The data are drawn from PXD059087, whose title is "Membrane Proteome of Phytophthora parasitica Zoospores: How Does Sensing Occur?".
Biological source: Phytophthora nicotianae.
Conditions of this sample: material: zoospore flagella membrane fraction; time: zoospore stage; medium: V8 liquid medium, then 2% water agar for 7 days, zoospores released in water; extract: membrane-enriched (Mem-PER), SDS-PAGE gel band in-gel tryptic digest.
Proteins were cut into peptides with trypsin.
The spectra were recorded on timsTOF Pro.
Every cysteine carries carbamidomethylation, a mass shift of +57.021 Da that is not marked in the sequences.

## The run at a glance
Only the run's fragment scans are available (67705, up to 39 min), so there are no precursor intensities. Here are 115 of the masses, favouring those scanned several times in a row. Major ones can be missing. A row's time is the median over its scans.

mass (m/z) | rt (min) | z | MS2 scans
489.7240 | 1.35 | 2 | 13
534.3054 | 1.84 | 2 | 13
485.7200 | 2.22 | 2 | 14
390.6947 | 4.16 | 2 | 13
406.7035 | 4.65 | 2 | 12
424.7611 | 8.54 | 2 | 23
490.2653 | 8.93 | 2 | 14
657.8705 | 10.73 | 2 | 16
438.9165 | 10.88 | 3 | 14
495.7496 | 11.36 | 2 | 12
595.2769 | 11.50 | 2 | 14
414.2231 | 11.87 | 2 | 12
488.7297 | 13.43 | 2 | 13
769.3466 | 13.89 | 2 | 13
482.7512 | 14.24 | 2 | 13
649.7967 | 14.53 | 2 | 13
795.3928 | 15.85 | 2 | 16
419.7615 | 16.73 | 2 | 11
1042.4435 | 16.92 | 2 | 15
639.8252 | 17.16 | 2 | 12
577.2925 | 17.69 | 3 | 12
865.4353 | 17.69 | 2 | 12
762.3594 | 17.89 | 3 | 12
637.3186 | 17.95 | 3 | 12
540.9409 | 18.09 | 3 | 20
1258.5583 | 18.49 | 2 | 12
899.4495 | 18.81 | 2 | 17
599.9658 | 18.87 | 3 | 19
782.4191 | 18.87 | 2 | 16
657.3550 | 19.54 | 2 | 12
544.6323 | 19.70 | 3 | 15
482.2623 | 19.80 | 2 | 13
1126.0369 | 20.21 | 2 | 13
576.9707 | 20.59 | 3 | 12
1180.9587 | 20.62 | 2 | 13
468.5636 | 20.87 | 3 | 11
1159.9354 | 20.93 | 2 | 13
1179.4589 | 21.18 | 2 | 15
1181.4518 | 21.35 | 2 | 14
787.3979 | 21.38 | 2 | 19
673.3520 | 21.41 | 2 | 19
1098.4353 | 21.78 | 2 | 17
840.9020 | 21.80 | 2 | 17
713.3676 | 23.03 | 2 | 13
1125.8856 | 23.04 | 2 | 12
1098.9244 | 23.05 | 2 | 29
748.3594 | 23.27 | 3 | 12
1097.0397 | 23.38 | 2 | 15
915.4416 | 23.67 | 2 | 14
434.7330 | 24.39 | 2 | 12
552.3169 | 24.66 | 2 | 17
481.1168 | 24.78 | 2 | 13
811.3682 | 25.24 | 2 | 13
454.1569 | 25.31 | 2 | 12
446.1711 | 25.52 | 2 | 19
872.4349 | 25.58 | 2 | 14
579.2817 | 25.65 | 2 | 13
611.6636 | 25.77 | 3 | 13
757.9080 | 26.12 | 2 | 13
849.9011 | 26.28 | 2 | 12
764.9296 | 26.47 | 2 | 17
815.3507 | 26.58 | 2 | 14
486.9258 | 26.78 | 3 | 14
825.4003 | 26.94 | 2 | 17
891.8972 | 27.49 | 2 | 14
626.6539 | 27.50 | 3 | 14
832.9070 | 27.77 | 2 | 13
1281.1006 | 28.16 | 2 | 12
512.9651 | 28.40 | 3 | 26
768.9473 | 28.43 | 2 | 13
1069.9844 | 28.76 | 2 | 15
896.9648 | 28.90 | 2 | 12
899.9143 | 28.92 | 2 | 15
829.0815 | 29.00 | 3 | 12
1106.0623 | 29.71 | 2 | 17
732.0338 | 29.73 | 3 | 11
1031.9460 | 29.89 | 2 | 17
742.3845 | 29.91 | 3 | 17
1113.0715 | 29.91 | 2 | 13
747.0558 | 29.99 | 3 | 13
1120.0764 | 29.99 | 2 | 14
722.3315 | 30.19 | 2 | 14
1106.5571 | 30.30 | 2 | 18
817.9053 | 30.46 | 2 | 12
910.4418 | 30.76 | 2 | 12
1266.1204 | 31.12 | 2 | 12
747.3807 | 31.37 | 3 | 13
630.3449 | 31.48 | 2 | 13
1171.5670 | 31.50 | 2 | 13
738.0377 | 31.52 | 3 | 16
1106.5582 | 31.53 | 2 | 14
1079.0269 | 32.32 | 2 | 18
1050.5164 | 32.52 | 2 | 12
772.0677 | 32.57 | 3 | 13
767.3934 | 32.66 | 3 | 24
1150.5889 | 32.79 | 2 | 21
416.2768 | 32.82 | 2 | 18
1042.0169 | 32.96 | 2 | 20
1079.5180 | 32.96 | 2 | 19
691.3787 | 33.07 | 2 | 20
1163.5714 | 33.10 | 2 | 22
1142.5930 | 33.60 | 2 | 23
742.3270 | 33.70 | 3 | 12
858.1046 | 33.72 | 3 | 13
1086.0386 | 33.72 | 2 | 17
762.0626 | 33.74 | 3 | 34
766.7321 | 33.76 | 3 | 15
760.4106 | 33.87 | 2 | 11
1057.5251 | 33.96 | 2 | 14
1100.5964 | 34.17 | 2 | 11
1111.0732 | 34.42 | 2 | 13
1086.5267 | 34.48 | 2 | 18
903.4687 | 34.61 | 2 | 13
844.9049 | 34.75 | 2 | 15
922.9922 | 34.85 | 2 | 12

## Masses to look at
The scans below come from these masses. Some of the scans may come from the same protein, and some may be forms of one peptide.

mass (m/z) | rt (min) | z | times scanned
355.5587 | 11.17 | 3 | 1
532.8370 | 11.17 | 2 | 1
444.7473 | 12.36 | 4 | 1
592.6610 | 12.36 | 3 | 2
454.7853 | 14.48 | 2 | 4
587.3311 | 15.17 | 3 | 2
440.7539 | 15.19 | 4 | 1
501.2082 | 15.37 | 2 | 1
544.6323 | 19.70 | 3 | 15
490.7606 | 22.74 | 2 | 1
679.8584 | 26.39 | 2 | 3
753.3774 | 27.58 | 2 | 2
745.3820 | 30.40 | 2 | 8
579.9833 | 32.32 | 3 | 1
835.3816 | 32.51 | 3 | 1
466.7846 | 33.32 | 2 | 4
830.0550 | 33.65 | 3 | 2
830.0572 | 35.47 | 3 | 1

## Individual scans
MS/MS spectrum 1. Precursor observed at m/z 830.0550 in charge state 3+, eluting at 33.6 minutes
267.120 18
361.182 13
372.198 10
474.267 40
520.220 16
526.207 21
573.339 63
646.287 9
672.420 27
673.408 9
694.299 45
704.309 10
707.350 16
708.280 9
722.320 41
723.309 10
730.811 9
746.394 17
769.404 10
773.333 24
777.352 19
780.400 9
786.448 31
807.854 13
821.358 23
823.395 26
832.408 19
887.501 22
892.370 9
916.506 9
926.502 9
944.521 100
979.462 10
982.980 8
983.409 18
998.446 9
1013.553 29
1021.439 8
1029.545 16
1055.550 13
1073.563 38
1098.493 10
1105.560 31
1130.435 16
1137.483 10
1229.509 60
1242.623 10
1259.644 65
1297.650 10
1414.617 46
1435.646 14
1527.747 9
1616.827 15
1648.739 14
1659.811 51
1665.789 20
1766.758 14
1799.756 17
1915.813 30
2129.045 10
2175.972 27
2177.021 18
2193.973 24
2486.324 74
Assigned peaks: 944.521 = y9; 1259.644 = y11; 573.339 = y5; 1229.509 = b11; 722.320 = b7; 474.267 = y4; 1073.563 = y10; 786.448 = y7; 1915.813 = b17; 887.501 = y8; 526.207 = b5; 1665.789 = y14; 267.120 = a2; 983.409 = b9; 2177.021 = y20-NH3; 1130.435 = b10; 1648.739 = y14-NH3; 1055.550 = y10-H2O; 361.182 = y3; 1242.623 = y11-NH3; 704.309 = b7-H2O; 926.502 = y9-H2O
Match: YMSSGPVTCM(+15.99)VWEGTNVVLEGR
ID confidence: 0.99
Runners-up: none close

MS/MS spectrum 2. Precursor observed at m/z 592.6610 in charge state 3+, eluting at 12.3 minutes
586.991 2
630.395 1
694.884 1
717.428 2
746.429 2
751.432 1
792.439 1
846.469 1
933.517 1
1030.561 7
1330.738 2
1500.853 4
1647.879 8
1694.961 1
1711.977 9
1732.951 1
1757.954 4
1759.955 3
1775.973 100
Assigned peaks: 1775.973 = prec; 1647.879 = y16; 1030.561 = y10; 1500.853 = y15; 717.428 = y7; 746.429 = b7; 586.991 = prec-NH3+++; 1330.738 = y13; 933.517 = y9; 630.395 = y6; 846.469 = y8; 792.439 = b16-H2O++
Match: KM(+15.99)LGATKPSESALGTIR
ID confidence: 0.99
Runners-up: none close

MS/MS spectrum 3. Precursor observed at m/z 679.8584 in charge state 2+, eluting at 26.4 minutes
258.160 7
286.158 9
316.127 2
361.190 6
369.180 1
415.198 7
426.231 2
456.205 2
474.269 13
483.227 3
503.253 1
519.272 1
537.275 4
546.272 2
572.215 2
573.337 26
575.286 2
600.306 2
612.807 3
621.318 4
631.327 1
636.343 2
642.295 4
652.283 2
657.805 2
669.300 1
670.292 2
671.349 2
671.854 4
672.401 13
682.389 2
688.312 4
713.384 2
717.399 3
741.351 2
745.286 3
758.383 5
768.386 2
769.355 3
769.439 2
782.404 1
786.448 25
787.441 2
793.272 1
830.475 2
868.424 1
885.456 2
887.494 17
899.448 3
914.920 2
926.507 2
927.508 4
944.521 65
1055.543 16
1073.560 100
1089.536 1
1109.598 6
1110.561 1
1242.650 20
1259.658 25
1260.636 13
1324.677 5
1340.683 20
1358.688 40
Against scan 1, the neutral mass is about 1129.44 Da lighter. Recurring here: that scan's y3, y4, y5, y7, y8, y9, y10 and y11.
Assigned peaks: 1073.560 = y10; 944.521 = y9; 573.337 = y5; 1259.658 = y11; 786.448 = y7; 887.494 = y8; 1055.543 = y10-H2O; 672.401 = y6; 474.269 = y4; 286.158 = b2; 415.198 = b3; 258.160 = a2; 361.190 = y3; 621.318 = y11-H2O++; 537.275 = y10++; 769.355 = b7-NH3; 885.456 = b8; 670.292 = b6-NH3; 926.507 = y9-H2O; 671.349 = prec-NH3++; 868.424 = b8-NH3; 1110.561 = b10-NH3; 669.300 = b6-H2O
Match: VWEGTNVVLEGR
ID confidence: 0.99
Runners-up: none close

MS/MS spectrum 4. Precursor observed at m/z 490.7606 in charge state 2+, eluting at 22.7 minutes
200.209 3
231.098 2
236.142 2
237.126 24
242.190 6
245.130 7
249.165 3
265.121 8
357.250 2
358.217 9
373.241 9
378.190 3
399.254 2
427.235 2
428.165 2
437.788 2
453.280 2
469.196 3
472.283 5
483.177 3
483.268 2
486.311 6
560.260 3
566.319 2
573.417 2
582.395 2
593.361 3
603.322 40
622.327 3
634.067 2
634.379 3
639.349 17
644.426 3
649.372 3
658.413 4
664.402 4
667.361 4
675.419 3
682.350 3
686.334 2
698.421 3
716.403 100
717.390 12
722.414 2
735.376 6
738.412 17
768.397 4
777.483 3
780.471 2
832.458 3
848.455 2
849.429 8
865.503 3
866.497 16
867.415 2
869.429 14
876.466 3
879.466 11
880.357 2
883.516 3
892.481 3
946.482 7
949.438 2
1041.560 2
Assigned peaks: 716.403 = y6; 603.322 = y5; 237.126 = a2; 879.466 = y7; 358.217 = IMI internal; 265.121 = b2; 245.130 = IM internal; 486.311 = IMIK internal; 472.283 = y4; 622.327 = b5; 231.098 = y2
Match: TYIMIKPD
ID confidence: 0.99
Runners-up: none close

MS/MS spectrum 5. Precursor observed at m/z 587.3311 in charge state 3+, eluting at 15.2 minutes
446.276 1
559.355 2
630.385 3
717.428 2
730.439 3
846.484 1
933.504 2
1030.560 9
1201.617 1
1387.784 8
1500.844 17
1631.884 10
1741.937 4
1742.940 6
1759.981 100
Compared with scan 2, the neutral mass is about 15.99 Da lighter. Recurring here: scan 2's y6, y7, y8, y9, y10 and y15. Shifted by that mass: that scan's b7 to 730.439, y16 to 1631.884.
Assigned peaks: 1759.981 = prec; 1500.844 = y15; 1631.884 = y16; 1030.560 = y10; 730.439 = b7; 630.385 = y6; 717.428 = y7; 933.504 = y9; 559.355 = y5; 446.276 = y4; 846.484 = y8; 1201.617 = b12
Match: KMLGATKPSESALGTIR
ID confidence: 0.99
Runners-up: none close

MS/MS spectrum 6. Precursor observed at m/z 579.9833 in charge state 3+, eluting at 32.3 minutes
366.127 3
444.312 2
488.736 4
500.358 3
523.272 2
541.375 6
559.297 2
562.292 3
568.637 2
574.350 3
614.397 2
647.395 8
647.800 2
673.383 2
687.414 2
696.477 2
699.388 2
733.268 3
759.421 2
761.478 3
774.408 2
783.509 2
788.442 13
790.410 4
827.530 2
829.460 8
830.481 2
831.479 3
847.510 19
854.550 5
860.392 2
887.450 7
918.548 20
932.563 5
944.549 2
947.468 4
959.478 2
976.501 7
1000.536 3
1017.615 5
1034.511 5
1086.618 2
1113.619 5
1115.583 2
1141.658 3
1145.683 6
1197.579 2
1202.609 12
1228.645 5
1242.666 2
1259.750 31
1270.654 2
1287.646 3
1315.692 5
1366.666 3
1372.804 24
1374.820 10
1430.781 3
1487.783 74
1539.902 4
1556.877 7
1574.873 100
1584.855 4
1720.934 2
Assigned peaks: 1574.873 = y14; 1259.750 = y11; 1372.804 = y12; 1556.877 = y14-H2O; 1145.683 = y10; 541.375 = y5; 932.563 = y8; 366.127 = b3; 444.312 = y4; 1197.579 = b10
Match: YSDLNGRPFFPALIK
ID confidence: 0.95
Runners-up: none close

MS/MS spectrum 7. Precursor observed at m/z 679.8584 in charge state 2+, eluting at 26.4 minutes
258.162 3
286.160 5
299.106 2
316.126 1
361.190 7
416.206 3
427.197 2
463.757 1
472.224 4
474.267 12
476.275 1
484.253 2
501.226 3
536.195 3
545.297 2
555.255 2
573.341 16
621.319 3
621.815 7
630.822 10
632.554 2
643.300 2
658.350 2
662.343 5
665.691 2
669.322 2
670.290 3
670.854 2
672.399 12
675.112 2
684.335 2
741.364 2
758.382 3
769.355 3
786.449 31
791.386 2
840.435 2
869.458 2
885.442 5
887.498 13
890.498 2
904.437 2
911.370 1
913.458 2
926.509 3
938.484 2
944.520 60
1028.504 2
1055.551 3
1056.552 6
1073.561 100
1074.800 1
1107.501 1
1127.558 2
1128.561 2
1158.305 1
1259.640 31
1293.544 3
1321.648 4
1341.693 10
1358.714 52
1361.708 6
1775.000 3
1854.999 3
Same precursor as scan 3 and at about the same time. Shared peaks include that scan's y4, y5, y6, y7, y8, y9, y10 and y11.
Assigned peaks: 1073.561 = y10; 944.520 = y9; 1358.714 = prec; 786.449 = y7; 1259.640 = y11; 573.341 = y5; 887.498 = y8; 474.267 = y4; 672.399 = y6; 621.815 = y11-NH3++; 361.190 = y3; 1056.552 = y10-NH3; 885.442 = b8; 286.160 = b2; 472.224 = b4; 670.290 = b6-NH3; 1055.551 = y10-H2O; 621.319 = y11-H2O++; 769.355 = b7-NH3; 258.162 = a2; 926.509 = y9-H2O; 670.854 = prec-H2O++; 1128.561 = b10 M+1; 555.255 = b5-H2O; 1127.558 = b10; 463.757 = y9-H2O++
Match: VWEGTNVVLEGR
ID confidence: 0.99
Runners-up: none close

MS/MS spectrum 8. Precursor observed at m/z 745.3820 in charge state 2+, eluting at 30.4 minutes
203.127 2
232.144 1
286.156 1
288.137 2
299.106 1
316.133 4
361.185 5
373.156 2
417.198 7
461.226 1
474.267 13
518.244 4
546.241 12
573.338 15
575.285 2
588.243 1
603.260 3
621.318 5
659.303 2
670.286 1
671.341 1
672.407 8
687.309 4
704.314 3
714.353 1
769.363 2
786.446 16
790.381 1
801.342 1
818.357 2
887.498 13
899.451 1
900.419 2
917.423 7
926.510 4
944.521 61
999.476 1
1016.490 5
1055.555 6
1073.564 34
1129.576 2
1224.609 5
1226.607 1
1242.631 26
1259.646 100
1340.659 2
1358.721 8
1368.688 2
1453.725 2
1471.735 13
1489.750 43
Relative to scan 3, this peptide measures about 131.05 Da heavier. Recurring here: scan 3's y4, y5, y6, y7, y8, y9, y10 and y11. Moved by the same mass: that scan's b2 to 417.198 (b3 here), b3 to 546.241 (b4 here), b8 to 1016.490 (b9 here).
Assigned peaks: 1259.646 = y11; 944.521 = y9; 1489.750 = prec; 1073.564 = y10; 786.446 = y7; 573.338 = y5; 887.498 = y8; 474.267 = y4; 546.241 = b4; 1358.721 = y12; 672.407 = y6; 917.423 = b8; 417.198 = b3; 1055.555 = y10-H2O; 621.318 = y11-H2O++; 1016.490 = b9; 361.185 = y3; 926.510 = y9-H2O; 316.133 = WE internal; 518.244 = a4; 603.260 = b5; 704.314 = b6; 818.357 = b7; 1129.576 = b10; 288.137 = WE-CO internal; 232.144 = y2; 286.156 = VW internal; 671.341 = y12-NH3++
Match: MVWEGTNVVLEGR
ID confidence: 0.99
Runners-up: none close

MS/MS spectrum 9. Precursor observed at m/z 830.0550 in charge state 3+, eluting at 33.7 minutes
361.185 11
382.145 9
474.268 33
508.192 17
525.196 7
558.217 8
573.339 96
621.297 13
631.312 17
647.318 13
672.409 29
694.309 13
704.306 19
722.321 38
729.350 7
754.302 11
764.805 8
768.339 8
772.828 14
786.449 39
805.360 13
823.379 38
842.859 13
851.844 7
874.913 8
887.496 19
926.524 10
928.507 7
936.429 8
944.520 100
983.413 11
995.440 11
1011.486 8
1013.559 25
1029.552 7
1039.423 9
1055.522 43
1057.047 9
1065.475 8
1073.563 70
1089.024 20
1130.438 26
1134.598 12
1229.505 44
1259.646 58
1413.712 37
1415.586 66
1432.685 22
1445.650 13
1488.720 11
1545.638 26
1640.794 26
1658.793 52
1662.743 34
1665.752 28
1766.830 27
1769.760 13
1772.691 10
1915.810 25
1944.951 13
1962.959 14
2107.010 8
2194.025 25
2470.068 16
Same precursor as scan 1 and at about the same time. The peaks in common include scan 1's y3, y4, y5, y7, y8, y9, y10 and y11.
Assigned peaks: 944.520 = y9; 573.339 = y5; 1073.563 = y10; 1415.586 = b12; 1259.646 = y11; 1229.505 = b11; 786.449 = y7; 722.321 = b7; 474.268 = y4; 672.409 = y6; 1766.830 = y15; 1130.438 = b10; 1915.810 = b17; 2194.025 = y20; 704.306 = b7-H2O; 887.496 = y8; 508.192 = b5-H2O; 1962.959 = y17; 805.360 = b8-H2O; 1944.951 = y17-H2O; 361.185 = y3; 1488.720 = y13-NH3; 382.145 = b3; 2107.010 = y19; 874.913 = y15-H2O++
Match: YMSSGPVTCM(+15.99)VWEGTNVVLEGR
ID confidence: 0.99
Runners-up: none close

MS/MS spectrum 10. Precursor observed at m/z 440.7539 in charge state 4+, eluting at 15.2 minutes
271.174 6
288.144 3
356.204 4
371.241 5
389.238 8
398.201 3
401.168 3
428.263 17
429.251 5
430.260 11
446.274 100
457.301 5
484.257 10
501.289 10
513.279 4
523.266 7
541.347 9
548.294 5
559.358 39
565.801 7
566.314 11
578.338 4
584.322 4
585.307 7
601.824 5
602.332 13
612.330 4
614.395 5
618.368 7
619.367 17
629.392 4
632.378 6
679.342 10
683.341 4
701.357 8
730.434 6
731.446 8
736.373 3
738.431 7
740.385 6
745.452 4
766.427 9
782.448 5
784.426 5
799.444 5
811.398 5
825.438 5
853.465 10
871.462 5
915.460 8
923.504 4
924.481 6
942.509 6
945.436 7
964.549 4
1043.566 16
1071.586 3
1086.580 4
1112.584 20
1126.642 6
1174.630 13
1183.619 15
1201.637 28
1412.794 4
The same neutral mass as scan 5, at another charge and at about the same time. Recurring here: that scan's b7, b12, y4 and y5.
Assigned peaks: 446.274 = y4; 559.358 = y5; 1201.637 = b12; 1112.584 = b11-H2O; 428.263 = y4-H2O; 1043.566 = b10; 1183.619 = b12-H2O; 602.332 = b6; 484.257 = b5-NH3; 501.289 = b5; 541.347 = y5-H2O; 565.801 = b11++; 585.307 = b6-NH3; 271.174 = y2-NH3; 730.434 = b7; 784.426 = b16-H2O++; 429.251 = y4-NH3; 371.241 = y3-H2O; 356.204 = b3-NH3; 513.279 = b10-H2O++; 584.322 = b6-H2O; 401.168 = PSES internal
Match: KMLGATKPSESALGTIR
ID confidence: 0.90
Runners-up: none close

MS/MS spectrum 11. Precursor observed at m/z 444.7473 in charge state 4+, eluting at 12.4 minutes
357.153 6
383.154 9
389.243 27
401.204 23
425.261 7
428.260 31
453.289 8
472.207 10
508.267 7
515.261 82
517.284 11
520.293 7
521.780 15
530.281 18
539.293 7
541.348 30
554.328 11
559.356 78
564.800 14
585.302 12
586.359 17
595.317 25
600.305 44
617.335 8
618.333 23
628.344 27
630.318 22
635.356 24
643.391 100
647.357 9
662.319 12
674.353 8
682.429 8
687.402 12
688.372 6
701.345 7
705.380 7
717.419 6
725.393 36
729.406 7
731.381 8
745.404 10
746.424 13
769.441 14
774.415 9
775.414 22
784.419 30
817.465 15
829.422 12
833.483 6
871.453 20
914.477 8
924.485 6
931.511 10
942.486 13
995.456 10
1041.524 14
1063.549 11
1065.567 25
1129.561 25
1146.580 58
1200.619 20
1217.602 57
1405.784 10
Relative to scan 10, the neutral mass is about 15.97 Da heavier. Shared peaks include scan 10's y5. Moved by the same mass: that scan's b7 to 746.424, b12 to 1217.602.
Assigned peaks: 559.356 = y5; 1146.580 = b11; 1217.602 = b12; 600.305 = b12-H2O++; 428.260 = y4-H2O; 541.348 = y5-H2O; 389.243 = y3; 1129.561 = b11-NH3; 401.204 = ESAL internal; 618.333 = b6; 530.281 = b10++; 1041.524 = b10-H2O; 564.800 = b11-H2O++; 746.424 = b7; 517.284 = b5; 554.328 = b6-CH4SO; 472.207 = PSESA internal; 682.429 = b7-CH4SO; 729.406 = b7-NH3; 717.419 = y7
Match: KM(+15.99)LGATKPSESALGTIR
ID confidence: 0.90
Runners-up: none close

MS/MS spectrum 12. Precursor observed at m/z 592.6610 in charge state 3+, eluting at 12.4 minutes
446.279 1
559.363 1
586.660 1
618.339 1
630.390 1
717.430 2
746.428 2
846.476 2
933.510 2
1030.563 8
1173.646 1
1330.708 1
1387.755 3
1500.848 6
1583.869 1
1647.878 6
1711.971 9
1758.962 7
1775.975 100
Same precursor as scan 2 and at about the same time. Shared peaks include that scan's b7, y6, y7, y8, y9, y10, y15 and y16.
Assigned peaks: 1775.975 = prec; 1030.563 = y10; 1500.848 = y15; 1647.878 = y16; 1387.755 = y14; 746.428 = b7; 717.430 = y7; 933.510 = y9; 846.476 = y8; 559.363 = y5; 586.660 = prec-H2O+++; 1583.869 = b16-H2O; 446.279 = y4; 618.339 = b6; 1330.708 = b13; 630.390 = y6
Match: KM(+15.99)LGATKPSESALGTIR
ID confidence: 0.99
Runners-up: none close

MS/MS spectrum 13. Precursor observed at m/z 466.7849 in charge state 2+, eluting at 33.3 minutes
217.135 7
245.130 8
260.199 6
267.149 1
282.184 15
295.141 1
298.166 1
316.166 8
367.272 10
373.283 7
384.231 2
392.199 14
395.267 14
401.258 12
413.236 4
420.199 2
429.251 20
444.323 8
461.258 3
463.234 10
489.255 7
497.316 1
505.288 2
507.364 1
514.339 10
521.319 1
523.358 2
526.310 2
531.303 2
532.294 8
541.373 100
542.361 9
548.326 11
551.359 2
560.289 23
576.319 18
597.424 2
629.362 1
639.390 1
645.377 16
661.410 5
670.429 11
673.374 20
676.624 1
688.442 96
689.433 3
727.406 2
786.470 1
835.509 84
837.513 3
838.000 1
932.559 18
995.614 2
Against scan 6, the neutral mass is about 805.37 Da lighter. The peaks in common include scan 6's y4 and y5. Moved by the same mass: scan 6's b10 to 392.199 (b3 here).
Assigned peaks: 541.373 = y5; 688.442 = y6; 835.509 = y7; 560.289 = b5; 429.251 = FPAL internal; 673.374 = b6; 932.559 = prec; 645.377 = a6; 282.184 = PAL internal; 392.199 = b3; 395.267 = PALI internal; 463.234 = FFPA internal; 245.130 = b2; 532.294 = a5; 316.166 = FPA internal; 444.323 = y4; 489.255 = b4; 217.135 = a2; 373.283 = y3; 260.199 = y2; 461.258 = a4
Match: PFFPALIK
ID confidence: 0.99
Runners-up: none close

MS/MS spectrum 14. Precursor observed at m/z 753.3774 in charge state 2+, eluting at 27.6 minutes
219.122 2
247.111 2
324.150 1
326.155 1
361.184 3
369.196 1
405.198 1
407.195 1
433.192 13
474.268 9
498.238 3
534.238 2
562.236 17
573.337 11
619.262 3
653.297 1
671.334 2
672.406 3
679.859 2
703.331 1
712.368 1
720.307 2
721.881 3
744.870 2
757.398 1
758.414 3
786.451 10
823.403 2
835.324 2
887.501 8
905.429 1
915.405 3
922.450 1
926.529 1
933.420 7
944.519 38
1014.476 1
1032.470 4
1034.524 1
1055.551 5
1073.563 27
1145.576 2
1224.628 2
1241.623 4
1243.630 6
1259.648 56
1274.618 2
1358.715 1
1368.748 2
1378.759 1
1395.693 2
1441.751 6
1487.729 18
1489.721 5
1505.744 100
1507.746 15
Against scan 8, the neutral mass is about 15.99 Da heavier. Shared peaks include scan 8's y5, y6, y7, y8, y9, y10, y11 and y12. Shifted by that mass: scan 8's b3 to 433.192, b4 to 562.236, b5 to 619.262, b6 to 720.307, b8 to 933.420.
Assigned peaks: 1505.744 = prec; 1259.648 = y11; 944.519 = y9; 1073.563 = y10; 562.236 = b4; 433.192 = b3; 573.337 = y5; 786.451 = y7; 474.268 = y4; 887.501 = y8; 933.420 = b8; 1055.551 = y10-H2O; 1241.623 = y11-H2O; 672.406 = y6; 361.184 = y3; 915.405 = b8-H2O; 619.262 = b5; 498.238 = b4-CH4SO; 744.870 = prec-NH3++; 534.238 = a4; 1145.576 = b10; 720.307 = b6; 247.111 = b2; 679.859 = y12++; 1274.618 = b11; 905.429 = a8; 1014.476 = b9-H2O; 405.198 = a3; 1358.715 = y12; 369.196 = b3-CH4SO
Match: M(+15.99)VWEGTNVVLEGR
ID confidence: 0.99
Runners-up: none close

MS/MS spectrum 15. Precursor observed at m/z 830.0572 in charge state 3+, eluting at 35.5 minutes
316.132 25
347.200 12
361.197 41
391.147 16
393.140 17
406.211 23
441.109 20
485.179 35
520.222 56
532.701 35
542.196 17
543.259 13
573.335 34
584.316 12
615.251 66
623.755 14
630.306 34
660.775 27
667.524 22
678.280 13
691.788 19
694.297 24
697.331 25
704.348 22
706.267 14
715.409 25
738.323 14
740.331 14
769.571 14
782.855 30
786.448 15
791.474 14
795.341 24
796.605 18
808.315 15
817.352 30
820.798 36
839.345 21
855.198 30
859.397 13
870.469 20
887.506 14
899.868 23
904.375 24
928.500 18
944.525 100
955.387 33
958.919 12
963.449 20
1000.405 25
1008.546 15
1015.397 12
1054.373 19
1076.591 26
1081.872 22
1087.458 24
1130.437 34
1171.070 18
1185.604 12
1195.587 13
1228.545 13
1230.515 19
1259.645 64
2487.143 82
The same precursor as scan 1, but 2 min later. A modification may sit on another residue here, which would move the fragments between the two sites. Recurring here: scan 1's b10, y5, y7, y8, y9 and y11.
Assigned peaks: 944.525 = y9; 1259.645 = y11; 485.179 = b4; 1130.437 = b10; 573.335 = y5; 839.345 = b8; 870.469 = y8-NH3; 542.196 = b5; 391.147 = CMV internal; 786.448 = y7; 887.506 = y8; 738.323 = b7
Match: YM(+15.99)SSGPVTCMVWEGTNVVLEGR
ID confidence: 0.85
Runners-up: something else (0.15)

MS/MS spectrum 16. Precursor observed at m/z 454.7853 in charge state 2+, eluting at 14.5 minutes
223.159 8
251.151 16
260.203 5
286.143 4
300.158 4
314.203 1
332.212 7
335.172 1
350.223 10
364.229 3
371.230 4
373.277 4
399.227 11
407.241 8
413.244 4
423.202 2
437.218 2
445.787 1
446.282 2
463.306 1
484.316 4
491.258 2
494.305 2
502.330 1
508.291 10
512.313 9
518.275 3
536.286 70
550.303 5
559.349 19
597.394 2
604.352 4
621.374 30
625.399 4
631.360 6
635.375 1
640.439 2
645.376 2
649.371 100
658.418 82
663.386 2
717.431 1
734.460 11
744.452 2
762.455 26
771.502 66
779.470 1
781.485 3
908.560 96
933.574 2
Assigned peaks: 649.371 = b6; 908.560 = prec; 658.418 = y6; 536.286 = b5; 771.502 = y7; 621.374 = a6; 762.455 = b7; 559.349 = y5; 251.151 = b2; 734.460 = a7; 399.227 = LVGE internal; 508.291 = a5; 350.223 = b3; 223.159 = a2; 407.241 = b4; 332.212 = b3-H2O; 631.360 = b6-H2O; 484.316 = y4-H2O; 286.143 = VGE internal; 300.158 = GEI internal; 413.244 = GEII internal; 518.275 = b5-H2O; 744.452 = b7-H2O; 502.330 = y4
Match: HLVGEIIK
ID confidence: 0.99
Runners-up: none close

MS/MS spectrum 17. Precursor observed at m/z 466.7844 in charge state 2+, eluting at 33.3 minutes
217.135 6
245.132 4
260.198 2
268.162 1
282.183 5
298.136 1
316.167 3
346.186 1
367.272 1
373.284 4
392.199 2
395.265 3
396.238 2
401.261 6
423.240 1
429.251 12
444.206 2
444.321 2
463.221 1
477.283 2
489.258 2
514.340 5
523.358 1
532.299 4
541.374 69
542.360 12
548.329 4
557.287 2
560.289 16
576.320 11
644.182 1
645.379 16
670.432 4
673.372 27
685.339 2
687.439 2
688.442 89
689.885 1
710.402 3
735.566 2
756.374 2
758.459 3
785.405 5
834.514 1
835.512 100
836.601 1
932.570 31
Same precursor as scan 13 and at about the same time. Recurring here: scan 13's b5, b6, y2, y3, y4, y5, y6 and y7.
Assigned peaks: 835.512 = y7; 688.442 = y6; 541.374 = y5; 932.570 = prec; 673.372 = b6; 645.379 = a6; 560.289 = b5; 429.251 = FPAL internal; 217.135 = a2; 282.183 = PAL internal; 373.284 = y3; 245.132 = b2; 316.167 = FPA internal; 395.265 = PALI internal; 444.321 = y4; 392.199 = b3; 260.198 = y2
Match: PFFPALIK
ID confidence: 0.99
Runners-up: none close

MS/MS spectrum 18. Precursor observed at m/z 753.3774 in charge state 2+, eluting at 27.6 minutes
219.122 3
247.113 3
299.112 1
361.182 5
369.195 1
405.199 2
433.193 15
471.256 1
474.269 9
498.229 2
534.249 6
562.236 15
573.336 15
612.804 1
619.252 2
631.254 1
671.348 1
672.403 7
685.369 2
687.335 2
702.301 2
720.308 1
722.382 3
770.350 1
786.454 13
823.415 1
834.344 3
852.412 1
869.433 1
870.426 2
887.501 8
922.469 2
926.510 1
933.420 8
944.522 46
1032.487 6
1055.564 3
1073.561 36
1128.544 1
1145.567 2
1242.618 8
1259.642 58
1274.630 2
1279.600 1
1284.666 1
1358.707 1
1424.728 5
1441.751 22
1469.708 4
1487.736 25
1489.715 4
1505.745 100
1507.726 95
Same precursor as scan 14 and at about the same time. Shared peaks include scan 14's y5, y6, y7, y8, y9, y10, y11 and y12.
Assigned peaks: 1505.745 = prec; 1259.642 = y11; 944.522 = y9; 1073.561 = y10; 562.236 = b4; 433.193 = b3; 573.336 = y5; 786.454 = y7; 474.269 = y4; 933.420 = b8; 887.501 = y8; 1242.618 = y11-NH3; 672.403 = y6; 1032.487 = b9; 361.182 = y3; 1055.564 = y10-H2O; 247.113 = b2; 834.344 = b7; 619.252 = b5; 1145.567 = b10; 702.301 = b6-H2O; 405.199 = a3; 1274.630 = b11; 671.348 = y12-NH3++; 369.195 = b3-CH4SO; 770.350 = b7-CH4SO; 1358.707 = y12; 926.510 = y9-H2O; 720.308 = b6; 1128.544 = b10-NH3
Match: M(+15.99)VWEGTNVVLEGR
ID confidence: 0.99
Runners-up: none close

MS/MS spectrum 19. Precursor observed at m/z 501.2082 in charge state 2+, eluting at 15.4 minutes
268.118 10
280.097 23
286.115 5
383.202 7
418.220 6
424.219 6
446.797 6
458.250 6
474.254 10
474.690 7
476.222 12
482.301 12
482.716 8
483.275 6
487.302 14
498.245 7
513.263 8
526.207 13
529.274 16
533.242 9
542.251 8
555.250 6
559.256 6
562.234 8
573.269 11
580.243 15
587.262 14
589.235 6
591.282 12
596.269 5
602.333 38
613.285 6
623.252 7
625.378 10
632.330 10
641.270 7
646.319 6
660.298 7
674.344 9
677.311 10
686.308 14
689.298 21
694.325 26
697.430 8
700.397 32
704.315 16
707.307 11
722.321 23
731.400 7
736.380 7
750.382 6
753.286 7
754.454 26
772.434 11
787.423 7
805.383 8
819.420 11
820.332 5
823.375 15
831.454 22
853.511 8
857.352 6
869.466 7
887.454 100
Relative to scan 9, this peptide measures about 1486.74 Da lighter. Shared peaks include that scan's b7. Moved by the same mass: that scan's y15 to 280.097 (y2 here), y17 to 476.222 (y4 here).
Assigned peaks: 694.325 = a7; 722.321 = b7; 280.097 = y2; 689.298 = y7-H2O; 704.315 = b7-H2O; 823.375 = b8; 526.207 = b5; 476.222 = y4; 707.307 = y7; 533.242 = y5; 623.252 = b6; 820.332 = y8-H2O
Match: YMSSGPVTC
ID confidence: 0.99
Runners-up: none close

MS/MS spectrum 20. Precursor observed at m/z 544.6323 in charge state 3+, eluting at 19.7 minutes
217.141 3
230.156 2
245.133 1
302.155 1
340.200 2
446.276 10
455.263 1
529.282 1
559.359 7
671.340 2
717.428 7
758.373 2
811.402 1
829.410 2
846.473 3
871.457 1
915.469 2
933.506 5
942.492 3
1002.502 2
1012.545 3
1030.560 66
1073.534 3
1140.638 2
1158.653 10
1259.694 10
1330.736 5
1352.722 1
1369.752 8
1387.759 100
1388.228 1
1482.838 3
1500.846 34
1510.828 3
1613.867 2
Relative to scan 5, the neutral mass is about 128.10 Da lighter. Recurring here: that scan's y4, y5, y7, y8, y9, y10 and y15. Moved by the same mass: scan 5's b12 to 1073.534 (b11 here).
Assigned peaks: 1387.759 = y14; 1030.560 = y10; 1500.846 = y15; 1259.694 = y12; 446.276 = y4; 1158.653 = y11; 1369.752 = y14-H2O; 559.359 = y5; 717.428 = y7; 933.506 = y9; 1330.736 = y13; 217.141 = a2; 1073.534 = b11; 1482.838 = y15-H2O; 846.473 = y8; 1012.545 = y10-H2O; 915.469 = b9; 1002.502 = b10; 1140.638 = y11-H2O; 245.133 = b2; 302.155 = b3
Match: MLGATKPSESALGTIR
ID confidence: 0.99
Runners-up: none close

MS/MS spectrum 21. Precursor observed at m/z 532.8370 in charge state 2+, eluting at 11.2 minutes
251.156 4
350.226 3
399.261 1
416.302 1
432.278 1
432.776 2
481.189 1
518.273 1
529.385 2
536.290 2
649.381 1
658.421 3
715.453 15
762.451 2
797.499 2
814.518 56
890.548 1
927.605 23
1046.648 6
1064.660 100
Against scan 16, this peptide measures about 156.10 Da heavier. Recurring here: that scan's b2, b3, b5, b6 and b7. Shifted by that mass: scan 16's y4 to 658.421 (y5 here), y5 to 715.453 (y6 here), y6 to 814.518 (y7 here), y7 to 927.605 (y8 here).
Assigned peaks: 1064.660 = prec; 814.518 = y7; 927.605 = y8; 715.453 = y6; 251.156 = b2; 658.421 = y5; 350.226 = b3; 797.499 = y7-NH3; 536.290 = b5; 529.385 = y4; 762.451 = b7; 649.381 = b6; 416.302 = y3; 518.273 = b5-H2O; 890.548 = b8
Match: HLVGEIIKR
ID confidence: 0.99
Runners-up: none close

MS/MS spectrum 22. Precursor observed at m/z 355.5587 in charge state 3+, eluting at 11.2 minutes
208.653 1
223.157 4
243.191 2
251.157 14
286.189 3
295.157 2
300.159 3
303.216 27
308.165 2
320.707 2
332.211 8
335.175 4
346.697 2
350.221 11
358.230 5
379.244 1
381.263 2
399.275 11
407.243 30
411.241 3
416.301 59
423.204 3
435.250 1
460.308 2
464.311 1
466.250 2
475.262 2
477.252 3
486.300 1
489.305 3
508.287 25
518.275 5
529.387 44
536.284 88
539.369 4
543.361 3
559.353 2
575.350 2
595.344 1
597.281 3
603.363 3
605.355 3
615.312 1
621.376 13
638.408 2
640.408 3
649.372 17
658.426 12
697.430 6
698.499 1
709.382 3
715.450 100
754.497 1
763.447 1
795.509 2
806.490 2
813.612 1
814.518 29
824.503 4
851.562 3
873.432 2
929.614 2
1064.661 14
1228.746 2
Same neutral mass as scan 21, at another charge and at about the same time. The peaks in common include that scan's b3, b5, b6, y3, y4, y5, y6 and y7.
Assigned peaks: 715.450 = y6; 536.284 = b5; 416.301 = y3; 529.387 = y4; 407.243 = b4; 814.518 = y7; 303.216 = y2; 649.372 = b6; 251.157 = b2; 1064.661 = prec; 621.376 = a6; 658.426 = y5; 399.275 = y3-NH3; 350.221 = b3; 332.211 = b3-H2O; 697.430 = y6-H2O; 358.230 = y6++; 518.275 = b5-H2O; 223.157 = a2; 640.408 = y5-H2O; 300.159 = GEI internal; 286.189 = y2-NH3; 320.707 = y5-H2O++; 208.653 = y3++; 464.311 = y8++
Match: HLVGEIIKR
ID confidence: 0.99
Runners-up: none close

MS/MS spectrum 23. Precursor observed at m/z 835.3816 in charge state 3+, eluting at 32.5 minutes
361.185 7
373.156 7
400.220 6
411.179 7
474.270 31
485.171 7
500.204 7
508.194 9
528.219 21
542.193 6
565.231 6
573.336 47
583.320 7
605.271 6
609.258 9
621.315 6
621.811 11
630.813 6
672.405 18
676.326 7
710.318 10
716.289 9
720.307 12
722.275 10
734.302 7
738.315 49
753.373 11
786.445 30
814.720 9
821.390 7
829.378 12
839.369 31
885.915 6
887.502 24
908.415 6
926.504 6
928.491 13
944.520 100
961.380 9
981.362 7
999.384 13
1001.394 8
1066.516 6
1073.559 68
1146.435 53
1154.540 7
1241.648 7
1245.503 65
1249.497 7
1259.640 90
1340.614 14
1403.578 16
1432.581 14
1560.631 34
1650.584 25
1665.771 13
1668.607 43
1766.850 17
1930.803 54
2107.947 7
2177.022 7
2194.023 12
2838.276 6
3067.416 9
Compared with scan 15, this peptide measures about 15.97 Da heavier. Shared peaks include scan 15's b4, b5, b7, y5, y7, y8, y9 and y11. Moved by the same mass: that scan's b10 to 1146.435.
Assigned peaks: 944.520 = y9; 1259.640 = y11; 1073.559 = y10; 1245.503 = b11; 1146.435 = b10; 738.315 = b7; 573.336 = y5; 1560.631 = b13; 839.369 = b8; 474.270 = y4; 786.445 = y7; 887.502 = y8; 672.405 = y6; 1766.850 = y15; 1665.771 = y14; 999.384 = b9; 720.307 = b7-H2O; 2194.023 = y20; 829.378 = prec-H2O+++; 621.811 = y11-NH3++; 753.373 = y13++; 710.318 = a7; 508.194 = VTCM(+15.99) internal; 361.185 = y3; 485.171 = b4; 981.362 = b9-H2O; 1241.648 = y11-H2O; 2177.022 = y20-NH3; 542.193 = b5; 621.315 = y11-H2O++; 926.504 = y9-H2O
Match: YM(+15.99)SSGPVTCM(+15.99)VWEGTNVVLEGR
ID confidence: 0.99
Runners-up: none close

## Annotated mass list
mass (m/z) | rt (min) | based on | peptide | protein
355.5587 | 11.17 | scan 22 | HLVGEIIKR | Nucleoside diphosphate kinase (W2IY18)
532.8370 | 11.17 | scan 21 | HLVGEIIKR | Nucleoside diphosphate kinase (W2IY18)
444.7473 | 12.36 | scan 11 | KM(+15.99)LGATKPSESALGTIR | Nucleoside diphosphate kinase (W2IY18)
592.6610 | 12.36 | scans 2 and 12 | KM(+15.99)LGATKPSESALGTIR | Nucleoside diphosphate kinase (W2IY18)
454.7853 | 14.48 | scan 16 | HLVGEIIK | Nucleoside diphosphate kinase (W2IY18)
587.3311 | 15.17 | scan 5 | KMLGATKPSESALGTIR | Nucleoside diphosphate kinase (W2IY18)
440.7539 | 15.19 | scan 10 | KMLGATKPSESALGTIR | Nucleoside diphosphate kinase (W2IY18)
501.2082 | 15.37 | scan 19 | YMSSGPVTC | Nucleoside diphosphate kinase (W2IY18)
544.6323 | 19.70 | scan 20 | MLGATKPSESALGTIR | Nucleoside diphosphate kinase (W2IY18)
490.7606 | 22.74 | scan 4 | TYIMIKPD | Nucleoside diphosphate kinase (W2IY18)
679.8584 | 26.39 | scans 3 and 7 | VWEGTNVVLEGR | Nucleoside diphosphate kinase (W2IY18)
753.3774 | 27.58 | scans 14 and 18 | M(+15.99)VWEGTNVVLEGR | Nucleoside diphosphate kinase (W2IY18)
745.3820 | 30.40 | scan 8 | MVWEGTNVVLEGR | Nucleoside diphosphate kinase (W2IY18)
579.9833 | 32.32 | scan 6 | YSDLNGRPFFPALIK | Nucleoside diphosphate kinase (W2IY18)
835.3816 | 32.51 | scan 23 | YM(+15.99)SSGPVTCM(+15.99)VWEGTNVVLEGR | Nucleoside diphosphate kinase (W2IY18)
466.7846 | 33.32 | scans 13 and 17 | PFFPALIK | Nucleoside diphosphate kinase (W2IY18)
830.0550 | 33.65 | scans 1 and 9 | YMSSGPVTCM(+15.99)VWEGTNVVLEGR | Nucleoside diphosphate kinase (W2IY18)
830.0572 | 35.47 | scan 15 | YM(+15.99)SSGPVTCMVWEGTNVVLEGR | Nucleoside diphosphate kinase (W2IY18)

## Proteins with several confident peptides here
- Scans 1, 2, 3, 4, 5, 6, 7, 8, 9, 10, 11, 12, 13, 14, 15, 16, 17, 18, 19, 20, 21, 22 and 23: 11 peptides of Nucleoside diphosphate kinase (AM587_10009963, W2IY18). These scans cover residues 6-13, 18-26 and 51-104 of its 151 residues.